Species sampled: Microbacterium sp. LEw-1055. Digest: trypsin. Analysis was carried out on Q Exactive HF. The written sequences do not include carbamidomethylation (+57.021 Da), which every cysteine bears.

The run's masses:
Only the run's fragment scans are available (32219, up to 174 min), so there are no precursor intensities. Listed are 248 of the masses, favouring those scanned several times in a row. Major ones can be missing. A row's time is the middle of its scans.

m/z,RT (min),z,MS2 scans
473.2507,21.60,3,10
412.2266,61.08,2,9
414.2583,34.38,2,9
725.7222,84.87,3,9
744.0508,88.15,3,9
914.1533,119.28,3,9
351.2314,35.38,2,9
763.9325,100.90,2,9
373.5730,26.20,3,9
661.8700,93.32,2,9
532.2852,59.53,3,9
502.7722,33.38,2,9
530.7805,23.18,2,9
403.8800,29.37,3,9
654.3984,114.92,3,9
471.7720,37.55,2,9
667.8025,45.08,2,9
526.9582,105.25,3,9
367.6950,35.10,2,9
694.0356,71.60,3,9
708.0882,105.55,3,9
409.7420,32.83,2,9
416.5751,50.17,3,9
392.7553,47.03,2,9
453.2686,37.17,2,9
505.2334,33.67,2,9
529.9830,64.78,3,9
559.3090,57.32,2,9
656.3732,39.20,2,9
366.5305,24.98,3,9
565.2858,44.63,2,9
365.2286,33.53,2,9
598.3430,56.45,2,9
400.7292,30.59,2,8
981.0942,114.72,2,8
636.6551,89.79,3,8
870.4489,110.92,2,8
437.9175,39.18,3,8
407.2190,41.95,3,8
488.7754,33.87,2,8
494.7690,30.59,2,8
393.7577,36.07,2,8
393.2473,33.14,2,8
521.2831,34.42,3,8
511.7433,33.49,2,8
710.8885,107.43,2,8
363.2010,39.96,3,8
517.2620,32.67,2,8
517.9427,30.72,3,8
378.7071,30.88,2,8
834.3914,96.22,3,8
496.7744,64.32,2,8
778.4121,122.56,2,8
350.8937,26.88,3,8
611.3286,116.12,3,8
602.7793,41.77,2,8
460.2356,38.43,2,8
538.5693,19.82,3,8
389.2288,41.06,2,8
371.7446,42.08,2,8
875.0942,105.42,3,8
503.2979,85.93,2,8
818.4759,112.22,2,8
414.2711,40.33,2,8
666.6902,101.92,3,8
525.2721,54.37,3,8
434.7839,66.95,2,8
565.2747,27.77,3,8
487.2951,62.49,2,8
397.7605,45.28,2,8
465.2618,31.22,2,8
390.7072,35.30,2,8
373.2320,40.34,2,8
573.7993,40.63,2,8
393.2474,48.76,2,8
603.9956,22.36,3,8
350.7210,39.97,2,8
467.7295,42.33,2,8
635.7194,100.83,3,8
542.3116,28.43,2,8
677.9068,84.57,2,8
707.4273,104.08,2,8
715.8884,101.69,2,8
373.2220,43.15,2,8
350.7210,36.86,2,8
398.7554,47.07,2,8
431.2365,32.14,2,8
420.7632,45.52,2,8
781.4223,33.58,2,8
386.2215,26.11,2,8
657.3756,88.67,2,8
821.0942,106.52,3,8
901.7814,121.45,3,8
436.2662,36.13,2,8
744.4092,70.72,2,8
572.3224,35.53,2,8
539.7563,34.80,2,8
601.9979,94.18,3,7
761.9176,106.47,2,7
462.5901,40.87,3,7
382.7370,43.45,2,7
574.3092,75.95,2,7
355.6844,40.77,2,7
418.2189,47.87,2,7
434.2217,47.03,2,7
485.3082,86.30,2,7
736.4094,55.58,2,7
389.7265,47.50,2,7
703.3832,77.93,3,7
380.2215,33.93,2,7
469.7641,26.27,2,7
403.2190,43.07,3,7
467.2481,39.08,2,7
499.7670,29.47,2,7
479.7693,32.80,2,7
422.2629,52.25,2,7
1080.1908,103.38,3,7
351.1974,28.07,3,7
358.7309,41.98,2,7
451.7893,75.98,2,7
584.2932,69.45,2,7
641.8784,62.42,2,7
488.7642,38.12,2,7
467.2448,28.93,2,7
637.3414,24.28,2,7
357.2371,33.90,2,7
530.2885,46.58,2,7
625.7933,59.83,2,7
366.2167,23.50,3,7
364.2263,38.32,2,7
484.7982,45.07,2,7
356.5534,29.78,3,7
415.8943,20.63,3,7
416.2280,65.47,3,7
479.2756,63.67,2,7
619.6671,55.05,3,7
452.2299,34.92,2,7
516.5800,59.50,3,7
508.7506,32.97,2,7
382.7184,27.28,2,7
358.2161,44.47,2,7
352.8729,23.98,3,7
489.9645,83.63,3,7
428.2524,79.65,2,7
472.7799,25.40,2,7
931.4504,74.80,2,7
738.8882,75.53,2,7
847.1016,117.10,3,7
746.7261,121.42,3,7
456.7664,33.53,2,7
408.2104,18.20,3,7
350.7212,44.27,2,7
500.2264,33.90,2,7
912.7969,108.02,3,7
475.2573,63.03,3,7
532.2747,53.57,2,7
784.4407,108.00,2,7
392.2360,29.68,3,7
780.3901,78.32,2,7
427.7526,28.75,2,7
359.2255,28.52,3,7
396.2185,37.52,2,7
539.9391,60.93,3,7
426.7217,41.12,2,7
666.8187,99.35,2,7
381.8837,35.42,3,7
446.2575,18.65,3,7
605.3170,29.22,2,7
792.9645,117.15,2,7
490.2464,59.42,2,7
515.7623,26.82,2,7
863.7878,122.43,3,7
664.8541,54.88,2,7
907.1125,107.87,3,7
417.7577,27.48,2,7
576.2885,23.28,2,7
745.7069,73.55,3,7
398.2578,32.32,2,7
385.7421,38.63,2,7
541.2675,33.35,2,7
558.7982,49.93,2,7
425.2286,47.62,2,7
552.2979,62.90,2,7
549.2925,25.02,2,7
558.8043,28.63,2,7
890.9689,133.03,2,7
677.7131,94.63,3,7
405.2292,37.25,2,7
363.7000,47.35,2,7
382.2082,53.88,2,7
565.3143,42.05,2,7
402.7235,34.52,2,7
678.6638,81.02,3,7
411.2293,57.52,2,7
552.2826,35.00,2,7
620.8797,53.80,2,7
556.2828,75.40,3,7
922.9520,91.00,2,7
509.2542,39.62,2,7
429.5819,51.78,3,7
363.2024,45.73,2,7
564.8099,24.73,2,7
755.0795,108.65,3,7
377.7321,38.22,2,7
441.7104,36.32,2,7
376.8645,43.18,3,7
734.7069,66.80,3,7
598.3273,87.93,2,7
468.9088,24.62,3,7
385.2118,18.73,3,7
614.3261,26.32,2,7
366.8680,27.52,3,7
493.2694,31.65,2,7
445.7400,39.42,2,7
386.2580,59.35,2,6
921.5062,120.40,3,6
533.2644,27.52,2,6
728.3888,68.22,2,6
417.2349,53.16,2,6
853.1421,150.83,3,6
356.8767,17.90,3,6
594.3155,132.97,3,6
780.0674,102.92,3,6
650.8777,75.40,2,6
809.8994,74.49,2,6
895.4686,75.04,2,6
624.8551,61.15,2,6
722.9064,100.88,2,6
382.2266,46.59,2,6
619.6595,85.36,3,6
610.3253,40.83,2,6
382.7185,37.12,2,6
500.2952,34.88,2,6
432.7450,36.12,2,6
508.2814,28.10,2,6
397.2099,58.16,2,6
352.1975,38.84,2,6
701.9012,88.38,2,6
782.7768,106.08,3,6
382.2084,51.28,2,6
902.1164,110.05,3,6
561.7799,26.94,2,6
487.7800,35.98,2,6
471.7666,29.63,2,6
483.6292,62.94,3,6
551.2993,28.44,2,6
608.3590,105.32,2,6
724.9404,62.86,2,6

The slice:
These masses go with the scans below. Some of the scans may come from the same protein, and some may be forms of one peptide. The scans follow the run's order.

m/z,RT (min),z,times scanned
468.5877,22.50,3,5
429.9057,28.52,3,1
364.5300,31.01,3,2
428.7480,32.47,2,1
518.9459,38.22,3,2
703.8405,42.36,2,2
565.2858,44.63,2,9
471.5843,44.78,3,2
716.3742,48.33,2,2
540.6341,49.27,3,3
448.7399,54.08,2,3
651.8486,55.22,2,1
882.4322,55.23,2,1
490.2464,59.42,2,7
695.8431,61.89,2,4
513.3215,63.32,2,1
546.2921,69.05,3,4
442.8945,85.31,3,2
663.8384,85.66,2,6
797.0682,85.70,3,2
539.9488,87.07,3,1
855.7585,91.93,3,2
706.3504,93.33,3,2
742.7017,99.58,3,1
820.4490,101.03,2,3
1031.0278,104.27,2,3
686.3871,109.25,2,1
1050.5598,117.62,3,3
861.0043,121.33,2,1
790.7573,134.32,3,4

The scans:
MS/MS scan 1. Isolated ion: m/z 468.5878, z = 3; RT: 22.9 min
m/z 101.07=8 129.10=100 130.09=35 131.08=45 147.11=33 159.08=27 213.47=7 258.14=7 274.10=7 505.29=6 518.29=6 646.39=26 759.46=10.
Explained peaks: y1 (147.11) | y5 (646.39) | y6 (759.46) | y1-18 (129.10) | y1-17 (130.09) | y2-18 (258.14) | internal SAD (274.10) | immonium Q (101.07)
Top hit: KSADDQITRLEK
Confidence: probable, 90%

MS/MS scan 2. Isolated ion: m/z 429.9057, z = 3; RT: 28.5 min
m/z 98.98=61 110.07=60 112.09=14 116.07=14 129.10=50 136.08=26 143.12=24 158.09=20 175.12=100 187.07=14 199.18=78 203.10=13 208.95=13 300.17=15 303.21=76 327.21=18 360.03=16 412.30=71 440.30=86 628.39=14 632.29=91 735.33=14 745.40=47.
Explained peaks: y1 (175.12) | y2 (303.21) | y6 (735.33) | b3 (327.21) | b4 (440.30) | y1-17 (158.09) | a4 (412.30) | immonium R-17 (112.09)
Top hit: RIGLLSDDDKR
Confidence: secure, 99%

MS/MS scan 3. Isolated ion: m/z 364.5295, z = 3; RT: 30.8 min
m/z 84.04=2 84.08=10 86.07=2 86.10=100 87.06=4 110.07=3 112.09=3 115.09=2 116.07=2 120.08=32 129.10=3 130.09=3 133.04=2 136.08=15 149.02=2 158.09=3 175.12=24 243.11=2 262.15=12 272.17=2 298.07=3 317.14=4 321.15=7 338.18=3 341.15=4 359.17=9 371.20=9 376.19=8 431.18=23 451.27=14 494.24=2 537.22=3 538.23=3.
Explained peaks: y1 (175.12) | y2 (338.18) | y3 (451.27) | b2 (317.14) | b3 (431.18) | y1-17 (158.09) | y2-17 (321.15) | a1 (133.04) | immonium L/I (86.10) | immonium N (87.06) | immonium R-17 (112.09) | immonium Y (136.08)
Top hit: CRNPLIYR
Confidence: probable, 95%

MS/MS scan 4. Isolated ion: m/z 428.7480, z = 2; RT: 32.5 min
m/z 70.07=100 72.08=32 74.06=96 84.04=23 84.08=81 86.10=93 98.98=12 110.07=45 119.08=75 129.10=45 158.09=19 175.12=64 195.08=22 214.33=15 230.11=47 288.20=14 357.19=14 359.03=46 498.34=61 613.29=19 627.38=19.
Explained peaks: y1 (175.12) | y2 (288.20) | y4 (498.34) | y5 (627.38) | b2 (230.11) | y1-17 (158.09) | a1 (74.06) | immonium P (70.07) | immonium E-18 (84.04) | immonium L/I (86.10)
Top hit: TQEPLLR
Confidence: secure, 98%

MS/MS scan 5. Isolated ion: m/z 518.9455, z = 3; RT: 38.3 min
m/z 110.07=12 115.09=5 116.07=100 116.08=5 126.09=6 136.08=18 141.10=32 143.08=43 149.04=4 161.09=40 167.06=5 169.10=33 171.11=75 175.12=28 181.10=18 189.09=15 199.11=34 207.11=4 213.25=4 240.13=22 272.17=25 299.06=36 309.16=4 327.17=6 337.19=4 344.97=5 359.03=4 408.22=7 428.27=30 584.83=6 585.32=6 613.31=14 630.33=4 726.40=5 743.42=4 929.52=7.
Explained peaks: y1 (175.12) | y2 (272.17) | y3 (428.27) | y5 (630.33) | y6 (743.42) | y8 (929.52) | y11^2 (584.83) | b2 (189.09) | y5-17 (613.31) | y6-17 (726.40) | a2 (161.09) | internal PAA (240.13) | internal PAAS (327.17) | y11^2 isotope (585.32)
Top hit: STPTPAASVISDRPR
Confidence: secure, 99%

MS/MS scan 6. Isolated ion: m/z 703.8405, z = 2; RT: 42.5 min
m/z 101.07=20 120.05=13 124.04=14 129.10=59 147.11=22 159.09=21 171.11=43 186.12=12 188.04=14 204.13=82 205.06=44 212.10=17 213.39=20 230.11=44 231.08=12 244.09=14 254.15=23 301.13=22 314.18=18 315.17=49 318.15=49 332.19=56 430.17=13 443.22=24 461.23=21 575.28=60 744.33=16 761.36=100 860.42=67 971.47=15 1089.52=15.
Explained peaks: y1 (147.11) | y2 (204.13) | y3 (332.19) | y4 (461.23) | y5 (575.28) | y6 (761.36) | y7 (860.42) | b2 (171.11) | b3 (318.15) | y1-18 (129.10) | y2-18 (186.12) | y3-18 (314.18) | y3-17 (315.17) | y4-18 (443.22) | y6-17 (744.33) | b3-64 (254.15) | internal GM(ox) (205.06) | internal TQ-18 (212.10) | internal TQ (230.11) | internal NE (244.09) | internal WN (301.13) | immonium Q (101.07) | immonium W (159.09)
Top hit: LGM(ox)TQVWNEQGK
Confidence: secure, 99%

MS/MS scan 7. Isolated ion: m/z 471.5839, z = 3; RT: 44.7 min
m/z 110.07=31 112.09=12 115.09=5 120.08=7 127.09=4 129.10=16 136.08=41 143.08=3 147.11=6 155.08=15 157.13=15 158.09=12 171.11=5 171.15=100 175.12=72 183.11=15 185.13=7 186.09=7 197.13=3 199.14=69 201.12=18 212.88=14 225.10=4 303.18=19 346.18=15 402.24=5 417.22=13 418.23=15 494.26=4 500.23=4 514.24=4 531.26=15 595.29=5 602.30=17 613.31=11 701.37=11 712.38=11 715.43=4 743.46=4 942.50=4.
Explained peaks: y1 (175.12) | y3 (346.18) | y4 (417.22) | y5 (531.26) | y6 (602.30) | y7 (701.37) | b5 (500.23) | b6 (613.31) | b7 (712.38) | y1-17 (158.09) | y5-17 (514.24) | b6-18 (595.29) | immonium H (110.07) | immonium R-17 (112.09) | immonium F (120.08)
Top hit: GAHSFLVVANAGNR
Confidence: secure, 99%

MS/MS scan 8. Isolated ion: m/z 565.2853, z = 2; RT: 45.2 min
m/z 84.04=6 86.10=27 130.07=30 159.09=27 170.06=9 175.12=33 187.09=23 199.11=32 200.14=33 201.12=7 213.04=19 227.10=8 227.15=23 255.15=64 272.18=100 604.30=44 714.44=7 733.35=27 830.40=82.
Explained peaks: y1 (175.12) | y5 (604.30) | y6 (733.35) | y7 (830.40) | a2 (272.18) | internal PE-28 (199.11) | internal PE (227.10) | immonium E-18 (84.04) | immonium L/I (86.10) | immonium W (159.09)
Top hit: WLPETAQER
Confidence: secure, 99%

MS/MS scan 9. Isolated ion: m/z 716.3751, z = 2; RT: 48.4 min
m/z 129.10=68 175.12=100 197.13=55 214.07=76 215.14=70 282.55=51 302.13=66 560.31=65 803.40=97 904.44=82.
Explained peaks: y1 (175.12) | y6 (560.31) | y9 (803.40) | b2 (215.14) | b2-18 (197.13) | internal TEA (302.13)
Top hit: LTEALTGADAGAVSR
Confidence: probable, 90%

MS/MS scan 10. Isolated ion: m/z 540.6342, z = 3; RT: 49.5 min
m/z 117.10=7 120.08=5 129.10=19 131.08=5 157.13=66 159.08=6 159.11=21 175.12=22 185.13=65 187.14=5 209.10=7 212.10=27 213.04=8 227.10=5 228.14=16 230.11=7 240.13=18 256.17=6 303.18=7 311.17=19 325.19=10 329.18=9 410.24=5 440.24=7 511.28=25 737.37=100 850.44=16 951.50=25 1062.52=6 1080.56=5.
Explained peaks: y1 (175.12) | y3 (303.18) | y4 (440.24) | y5 (511.28) | y7 (737.37) | y8 (850.44) | y9 (951.50) | b2 (185.13) | b3 (256.17) | y10-17 (1062.52) | b4-18 (325.19) | a2 (157.13) | internal AS-28 (131.08) | internal AS (159.08) | internal AH (209.10) | internal QT-18 (212.10) | internal PE (227.10) | internal VQ (228.14) | internal QT (230.11) | internal VQT-18 (311.17) | internal VQT (329.18)
Top hit: IAASVVQTLPEAHAGR
Confidence: secure, 99%

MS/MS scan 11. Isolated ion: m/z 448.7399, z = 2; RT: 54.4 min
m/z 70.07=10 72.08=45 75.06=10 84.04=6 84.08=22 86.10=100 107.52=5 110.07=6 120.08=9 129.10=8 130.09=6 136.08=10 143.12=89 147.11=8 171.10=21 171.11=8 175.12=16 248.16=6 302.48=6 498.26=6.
Explained peaks: y1 (147.11) | y2 (248.16) | y4 (498.26) | b2 (171.11) | y1-18 (129.10) | y1-17 (130.09) | a2 (143.12) | immonium K-17 (84.08) | immonium L/I (86.10) | immonium Y (136.08)
Top hit: GILDSYTK
Confidence: secure, 98%
Source protein: 2-methylcitrate dehydratase (MTE01_30210, A0A4Y3QNQ6, Microbacterium testaceum)

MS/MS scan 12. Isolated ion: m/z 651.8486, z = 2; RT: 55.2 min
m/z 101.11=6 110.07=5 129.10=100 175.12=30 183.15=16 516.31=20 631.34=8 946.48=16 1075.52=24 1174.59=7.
Explained peaks: y1 (175.12) | y4 (516.31) | y5 (631.34) | y8 (946.48) | y9 (1075.52) | y10 (1174.59) | a1 (101.11)
Top hit: KVESLDDLVER
Confidence: secure, 99%

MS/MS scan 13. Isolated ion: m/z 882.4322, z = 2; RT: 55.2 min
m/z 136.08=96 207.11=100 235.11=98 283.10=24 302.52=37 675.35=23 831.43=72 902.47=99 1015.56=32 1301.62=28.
Explained peaks: y6 (675.35) | y8 (831.43) | y9 (902.47) | y10 (1015.56) | y13 (1301.62) | b2 (235.11) | a2 (207.11) | immonium Y (136.08)
Top hit: AYVEGNDIAGVQATAER
Confidence: probable, 90%

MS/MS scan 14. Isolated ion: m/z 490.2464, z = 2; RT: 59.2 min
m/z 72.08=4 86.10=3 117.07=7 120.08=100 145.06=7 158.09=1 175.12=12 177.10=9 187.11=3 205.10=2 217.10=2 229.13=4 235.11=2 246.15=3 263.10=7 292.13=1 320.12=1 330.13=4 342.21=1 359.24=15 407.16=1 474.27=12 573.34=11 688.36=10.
Explained peaks: y1 (175.12) | y2 (246.15) | y3 (359.24) | y4 (474.27) | y5 (573.34) | y6 (688.36) | b2 (145.06) | b3 (292.13) | b4 (407.16) | y1-17 (158.09) | y2-17 (229.13) | y3-17 (342.21) | a2 (117.07) | internal GF-28 (177.10) | internal GF (205.10) | internal FD-28 (235.11) | internal FD (263.10) | internal GFD (320.12) | internal DVD (330.13) | immonium V (72.08) | immonium L/I (86.10) | immonium F (120.08)
Top hit: SGFDVDIAR
Confidence: secure, 99%

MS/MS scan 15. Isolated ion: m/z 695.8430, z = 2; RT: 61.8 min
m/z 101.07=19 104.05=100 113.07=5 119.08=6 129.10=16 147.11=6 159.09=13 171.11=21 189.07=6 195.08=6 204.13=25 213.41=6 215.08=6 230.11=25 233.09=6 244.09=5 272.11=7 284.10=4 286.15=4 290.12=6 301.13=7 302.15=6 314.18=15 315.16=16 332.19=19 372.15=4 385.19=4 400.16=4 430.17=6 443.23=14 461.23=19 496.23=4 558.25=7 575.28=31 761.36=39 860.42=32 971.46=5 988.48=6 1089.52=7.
Against scan 6, this peptide measures about 16.00 Da lighter. Shared peaks include scan 6's b2, y1, y2, y3, y4, y5, y6 and y7. Shifted by that mass: scan 6's b3 to 302.15.
Explained peaks: y1 (147.11) | y2 (204.13) | y3 (332.19) | y4 (461.23) | y5 (575.28) | y6 (761.36) | y7 (860.42) | y8 (988.48) | b2 (171.11) | b3 (302.15) | y1-18 (129.10) | y3-18 (314.18) | y3-17 (315.16) | y4-18 (443.23) | y5-17 (558.25) | y8-17 (971.46) | b4-18 (385.19) | internal GM (189.07) | internal MT-18 (215.08) | internal TQ (230.11) | internal MT (233.09) | internal NE (244.09) | internal GMT-18 (272.11) | internal VW (286.15) | internal GMT (290.12) | internal WN (301.13) | internal NEQ (372.15) | internal WNE (430.17) | immonium Q (101.07) | immonium M (104.05) | immonium W (159.09)
Top hit: LGMTQVWNEQGK
Confidence: secure, 99%

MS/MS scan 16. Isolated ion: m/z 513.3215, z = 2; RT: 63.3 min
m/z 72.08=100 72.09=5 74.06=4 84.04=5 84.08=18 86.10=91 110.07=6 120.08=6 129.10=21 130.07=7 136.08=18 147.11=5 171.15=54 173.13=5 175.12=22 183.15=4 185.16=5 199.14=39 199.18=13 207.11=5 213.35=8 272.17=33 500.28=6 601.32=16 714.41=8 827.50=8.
Explained peaks: y1 (175.12) | y2 (272.17) | y4 (500.28) | y5 (601.32) | y6 (714.41) | y7 (827.50) | b2 (199.14) | a2 (171.15) | immonium V (72.08) | immonium T (74.06) | immonium E-18 (84.04) | immonium L/I (86.10)
Top hit: VVLLTVEPR
Confidence: secure, 99%

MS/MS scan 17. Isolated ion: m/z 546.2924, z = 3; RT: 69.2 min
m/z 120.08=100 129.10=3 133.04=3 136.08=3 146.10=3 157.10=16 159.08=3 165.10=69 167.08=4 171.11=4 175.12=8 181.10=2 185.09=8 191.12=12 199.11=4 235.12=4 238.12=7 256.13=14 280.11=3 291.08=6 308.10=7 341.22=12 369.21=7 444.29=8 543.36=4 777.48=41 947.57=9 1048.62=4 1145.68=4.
Explained peaks: y1 (175.12) | y4 (444.29) | y5 (543.36) | y7 (777.48) | y9 (947.57) | y10 (1048.62) | y11 (1145.68) | b2 (308.10) | a2 (280.11) | internal VG-28 (129.10) | internal VG (157.10) | internal TG (159.08) | internal PS-18 (167.08) | internal GL (171.11) | internal PT-18 (181.10) | internal PS (185.09) | internal PT (199.11) | internal PH (235.12) | internal PTG-18 (238.12) | internal PTG (256.13) | internal PTGL (369.21) | immonium F (120.08) | immonium C(cam) (133.04)
Top hit: FCPSPTGLPHVGLVR
Confidence: secure, 99%

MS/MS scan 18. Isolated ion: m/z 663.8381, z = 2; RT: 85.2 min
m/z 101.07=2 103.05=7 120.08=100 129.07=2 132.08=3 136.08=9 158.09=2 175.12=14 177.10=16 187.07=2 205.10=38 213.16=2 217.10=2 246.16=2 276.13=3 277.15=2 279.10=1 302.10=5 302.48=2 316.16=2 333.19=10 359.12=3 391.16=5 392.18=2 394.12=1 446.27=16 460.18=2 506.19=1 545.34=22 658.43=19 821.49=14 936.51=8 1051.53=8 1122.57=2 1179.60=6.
Explained peaks: y1 (175.12) | y2 (246.16) | y3 (333.19) | y4 (446.27) | y5 (545.34) | y6 (658.43) | y7 (821.49) | y8 (936.51) | y9 (1051.53) | y10 (1122.57) | y11 (1179.60) | b2 (205.10) | b3 (276.13) | b4 (391.16) | b5 (506.19) | y1-17 (158.09) | y3-17 (316.16) | a2 (177.10) | internal GA-28 (101.07) | internal GA (129.07) | internal AD (187.07) | internal LV (213.16) | internal YL (277.15) | internal DY (279.10) | internal ADD (302.10) | internal GADD (359.12) | internal DYL (392.18) | internal DDY (394.12) | immonium F (120.08) | immonium Y (136.08)
Top hit: FGADDYLVLSAR
Confidence: secure, 99%

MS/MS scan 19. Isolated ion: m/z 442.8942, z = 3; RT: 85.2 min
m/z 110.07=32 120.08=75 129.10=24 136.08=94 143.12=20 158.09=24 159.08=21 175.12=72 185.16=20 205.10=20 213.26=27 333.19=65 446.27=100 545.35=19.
The same neutral mass as scan 18, in a different charge state and at about the same time. Recurring here: scan 18's b2, y1, y3, y4 and y5.
Explained peaks: y1 (175.12) | y3 (333.19) | y4 (446.27) | y5 (545.35) | b2 (205.10) | y1-17 (158.09) | internal SA (159.08) | immonium F (120.08) | immonium Y (136.08)
Top hit: FGADDYLVLSAR
Confidence: probable, 90%

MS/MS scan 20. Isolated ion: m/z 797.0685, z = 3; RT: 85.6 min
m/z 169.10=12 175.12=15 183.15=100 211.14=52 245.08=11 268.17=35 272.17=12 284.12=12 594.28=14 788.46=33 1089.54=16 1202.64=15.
Explained peaks: y7 (788.46) | y10 (1089.54) | y11 (1202.64) | b3 (268.17)
Top hit: LGPLFDEANTELDADARIETAK
Confidence: uncertain, 60%

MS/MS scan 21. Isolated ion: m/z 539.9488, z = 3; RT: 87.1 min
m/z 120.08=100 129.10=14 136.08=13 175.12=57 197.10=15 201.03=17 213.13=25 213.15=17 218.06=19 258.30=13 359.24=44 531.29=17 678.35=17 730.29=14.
Explained peaks: y1 (175.12) | y3 (359.24) | y5 (531.29) | y6 (678.35) | b2 (218.06) | immonium F (120.08)
Top hit: GCLGRPWLFGDLAR
Confidence: probable, 90%
Source protein: tRNA-dihydrouridine synthase (RSA3_02160, A0A147FBU2, Microbacterium testaceum)

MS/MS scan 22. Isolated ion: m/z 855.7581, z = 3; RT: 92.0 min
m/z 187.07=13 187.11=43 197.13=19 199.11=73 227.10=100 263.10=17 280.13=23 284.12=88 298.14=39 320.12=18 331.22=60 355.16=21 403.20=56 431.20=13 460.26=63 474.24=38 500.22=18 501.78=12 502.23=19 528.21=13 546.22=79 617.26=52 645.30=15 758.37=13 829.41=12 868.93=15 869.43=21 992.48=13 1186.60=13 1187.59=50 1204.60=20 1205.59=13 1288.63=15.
Explained peaks: y2 (331.22) | y3 (460.26) | y11 (1204.60) | y17^2 (868.93) | b3 (298.14) | b4 (355.16) | b5 (502.23) | b6 (617.26) | b8 (829.41) | y5-17 (645.30) | y11-18 (1186.60) | y11-17 (1187.59) | y12-17 (1288.63) | b3-18 (280.13) | a5 (474.24) | internal PEG (284.12) | internal GFD (320.12) | internal PEGFD (546.22) | y17^2 isotope (869.43)
Top hit: APEGFDVLASTTATPVAAFGSDERR
Confidence: probable, 90%

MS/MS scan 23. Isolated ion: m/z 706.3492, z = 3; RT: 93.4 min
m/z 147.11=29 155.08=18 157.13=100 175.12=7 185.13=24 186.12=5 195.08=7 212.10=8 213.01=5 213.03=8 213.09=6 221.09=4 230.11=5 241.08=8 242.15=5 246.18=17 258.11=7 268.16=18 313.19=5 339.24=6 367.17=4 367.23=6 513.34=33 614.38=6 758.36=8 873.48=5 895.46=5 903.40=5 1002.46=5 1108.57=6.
Explained peaks: nothing assigned
Top hit: not identified

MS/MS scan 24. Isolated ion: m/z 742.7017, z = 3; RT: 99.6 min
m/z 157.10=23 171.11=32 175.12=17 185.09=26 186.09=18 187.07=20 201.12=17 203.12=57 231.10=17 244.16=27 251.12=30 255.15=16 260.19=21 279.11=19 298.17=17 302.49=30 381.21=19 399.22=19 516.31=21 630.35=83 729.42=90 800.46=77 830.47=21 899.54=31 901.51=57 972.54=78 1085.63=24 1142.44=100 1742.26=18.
Explained peaks: nothing assigned
Top hit: unknown

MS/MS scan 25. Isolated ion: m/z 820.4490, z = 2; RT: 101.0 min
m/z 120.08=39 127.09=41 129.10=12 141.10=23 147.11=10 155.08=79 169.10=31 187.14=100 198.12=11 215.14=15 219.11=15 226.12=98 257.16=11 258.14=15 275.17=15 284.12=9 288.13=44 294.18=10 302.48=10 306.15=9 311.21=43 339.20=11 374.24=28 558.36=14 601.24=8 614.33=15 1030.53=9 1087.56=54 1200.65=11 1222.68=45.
Explained peaks: y1 (147.11) | y2 (275.17) | y3 (374.24) | y5 (558.36) | y9 (1030.53) | y10 (1087.56) | y11 (1200.65) | b2 (215.14) | y1-18 (129.10) | y2-18 (257.16) | y2-17 (258.14) | a2 (187.14) | internal GPA (226.12) | internal IGPA (339.20)
Top hit: TIGPALGDELDALVQK
Confidence: secure, 99%

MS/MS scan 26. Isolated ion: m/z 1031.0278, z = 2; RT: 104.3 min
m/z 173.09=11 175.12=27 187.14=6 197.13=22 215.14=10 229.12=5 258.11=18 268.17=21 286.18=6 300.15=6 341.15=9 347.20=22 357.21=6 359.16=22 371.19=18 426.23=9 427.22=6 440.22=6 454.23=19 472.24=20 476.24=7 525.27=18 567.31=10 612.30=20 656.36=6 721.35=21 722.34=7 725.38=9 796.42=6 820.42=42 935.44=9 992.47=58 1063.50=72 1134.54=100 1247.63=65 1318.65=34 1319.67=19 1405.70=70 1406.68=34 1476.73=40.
Explained peaks: y1 (175.12) | y3 (347.20) | y4 (476.24) | y7 (721.35) | y8 (820.42) | y9 (935.44) | y10 (992.47) | y11 (1063.50) | y12 (1134.54) | y13 (1247.63) | y14 (1318.65) | y15 (1405.70) | y16 (1476.73) | b2 (215.14) | b3 (286.18) | b4 (357.21) | b5 (472.24) | b7 (656.36) | b2-18 (197.13) | b3-18 (268.17) | b5-18 (454.23) | b6-18 (567.31) | b8-18 (725.38) | b9-18 (796.42) | a2 (187.14) | internal TA (173.09) | internal DL (229.12) | internal AAD (258.11) | internal ADL (300.15) | internal TAAD (359.16) | internal AADL (371.19)
Top hit: LTAADLASALAAGDVSSAEATR
Confidence: secure, 99%

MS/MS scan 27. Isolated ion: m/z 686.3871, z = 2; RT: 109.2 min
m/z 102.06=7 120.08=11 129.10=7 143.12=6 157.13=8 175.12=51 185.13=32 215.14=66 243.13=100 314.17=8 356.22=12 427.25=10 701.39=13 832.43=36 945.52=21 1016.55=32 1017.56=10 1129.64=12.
Explained peaks: y1 (175.12) | y6 (701.39) | y7 (832.43) | y8 (945.52) | y9 (1016.55) | y10 (1129.64) | b2 (243.13) | b3 (356.22) | b4 (427.25) | a2 (215.14) | internal IA-28 (157.13) | internal IA (185.13) | immonium E (102.06)
Top hit: LEIALMNLALDR
Confidence: secure, 99%

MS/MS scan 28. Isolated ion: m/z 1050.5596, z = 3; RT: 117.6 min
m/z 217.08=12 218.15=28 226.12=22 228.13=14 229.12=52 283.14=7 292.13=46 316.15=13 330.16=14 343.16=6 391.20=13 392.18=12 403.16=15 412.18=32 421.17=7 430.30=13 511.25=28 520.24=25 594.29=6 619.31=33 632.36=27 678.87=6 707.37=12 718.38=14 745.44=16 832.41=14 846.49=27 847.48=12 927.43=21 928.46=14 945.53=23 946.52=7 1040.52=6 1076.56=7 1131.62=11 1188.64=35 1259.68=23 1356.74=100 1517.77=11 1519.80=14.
Explained peaks: y2 (218.15) | y4 (430.30) | y6 (632.36) | y7 (745.44) | y8 (846.49) | y11 (1131.62) | y13 (1259.68) | y14 (1356.74) | y14^2 (678.87) | y15 (1519.80) | b2 (229.12) | b3 (392.18) | b4 (520.24) | b5 (619.31) | b6 (718.38) | b7 (832.41) | b10 (1188.64) | b13 (1517.77) | internal SE (217.08) | internal PAG (226.12) | internal QV (228.13) | internal PAGG (283.14) | internal YQ (292.13) | internal ISD (316.15) | internal LSE (330.16) | internal NLD (343.16) | internal YQV (391.20) | internal EYQ-18 (403.16) | internal PAGGE (412.18) | internal EYQ (421.17) | internal PAGGEV (511.25)
Top hit: VEYQVVNLDKLSELYPAGGEVTISDLVAK
Confidence: secure, 99%

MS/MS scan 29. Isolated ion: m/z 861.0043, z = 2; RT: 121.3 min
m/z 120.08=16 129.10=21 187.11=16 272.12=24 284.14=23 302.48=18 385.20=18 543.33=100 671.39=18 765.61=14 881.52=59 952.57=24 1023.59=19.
Explained peaks: y4 (543.33) | y6 (671.39) | y8 (881.52) | y9 (952.57) | y10 (1023.59) | b3 (272.12) | a2 (129.10) | internal PW (284.14)
Top hit: GVDVTLLAAPIGAPWLK
Confidence: probable, 90%

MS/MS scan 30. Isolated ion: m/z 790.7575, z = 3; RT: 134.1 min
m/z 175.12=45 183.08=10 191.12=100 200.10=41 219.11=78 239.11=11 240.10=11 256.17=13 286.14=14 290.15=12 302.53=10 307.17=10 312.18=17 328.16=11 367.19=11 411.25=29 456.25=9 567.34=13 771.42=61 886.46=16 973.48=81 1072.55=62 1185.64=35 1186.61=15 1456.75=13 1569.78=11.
Explained peaks: y1 (175.12) | y2 (312.18) | y3 (411.25) | y5 (567.34) | y7 (771.42) | y8 (886.46) | y9 (973.48) | y10 (1072.55) | y14 (1456.75) | b2 (219.11) | b3 (290.15) | b12 (1185.64) | a2 (191.12) | internal AQ (200.10) | internal LAA (256.17) | internal LGD (286.14)
Top hit: AFAQQLAALGDVLVSDGFGVVHR
Confidence: secure, 99%

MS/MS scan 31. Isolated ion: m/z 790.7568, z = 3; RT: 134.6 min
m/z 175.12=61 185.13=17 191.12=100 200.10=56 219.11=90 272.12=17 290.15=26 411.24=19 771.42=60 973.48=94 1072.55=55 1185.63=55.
The same precursor as scan 30. Shared peaks include scan 30's b2, b3, b12, y1, y3, y7, y9 and y10.
Explained peaks: y1 (175.12) | y3 (411.24) | y7 (771.42) | y9 (973.48) | y10 (1072.55) | b2 (219.11) | b3 (290.15) | b12 (1185.63) | a2 (191.12) | internal LA (185.13) | internal AQ (200.10) | internal GDV (272.12)
Top hit: AFAQQLAALGDVLVSDGFGVVHR
Confidence: probable, 90%

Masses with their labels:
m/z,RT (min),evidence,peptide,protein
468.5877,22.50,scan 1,KSADDQITRLEK,-
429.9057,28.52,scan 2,RIGLLSDDDKR,-
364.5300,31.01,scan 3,CRNPLIYR,-
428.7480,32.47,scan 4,TQEPLLR,-
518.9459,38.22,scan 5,STPTPAASVISDRPR,-
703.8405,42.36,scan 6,LGM(ox)TQVWNEQGK,-
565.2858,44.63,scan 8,WLPETAQER,-
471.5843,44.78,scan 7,GAHSFLVVANAGNR,-
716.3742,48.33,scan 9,LTEALTGADAGAVSR,-
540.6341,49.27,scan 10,IAASVVQTLPEAHAGR,-
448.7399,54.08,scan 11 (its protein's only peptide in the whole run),GILDSYTK,2-methylcitrate dehydratase (A0A4Y3QNQ6) (rests on one peptide)
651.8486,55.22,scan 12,KVESLDDLVER,-
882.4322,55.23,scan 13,AYVEGNDIAGVQATAER,-
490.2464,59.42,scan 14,SGFDVDIAR,-
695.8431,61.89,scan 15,LGMTQVWNEQGK,-
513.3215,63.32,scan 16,VVLLTVEPR,-
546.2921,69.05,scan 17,FCPSPTGLPHVGLVR,-
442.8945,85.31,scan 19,FGADDYLVLSAR,-
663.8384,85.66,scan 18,FGADDYLVLSAR,-
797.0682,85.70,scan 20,LGPLFDEANTELDADARIETAK (uncertain),-
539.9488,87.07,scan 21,GCLGRPWLFGDLAR,tRNA-dihydrouridine synthase (A0A147FBU2)
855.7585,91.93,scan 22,APEGFDVLASTTATPVAAFGSDERR,-
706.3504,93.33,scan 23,not assigned,-
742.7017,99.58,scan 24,not assigned,-
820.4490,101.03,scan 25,TIGPALGDELDALVQK,-
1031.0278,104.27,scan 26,LTAADLASALAAGDVSSAEATR,-
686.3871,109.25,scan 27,LEIALMNLALDR,-
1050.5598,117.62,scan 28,VEYQVVNLDKLSELYPAGGEVTISDLVAK,-
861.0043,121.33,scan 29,GVDVTLLAAPIGAPWLK,-
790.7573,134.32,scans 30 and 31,AFAQQLAALGDVLVSDGFGVVHR,-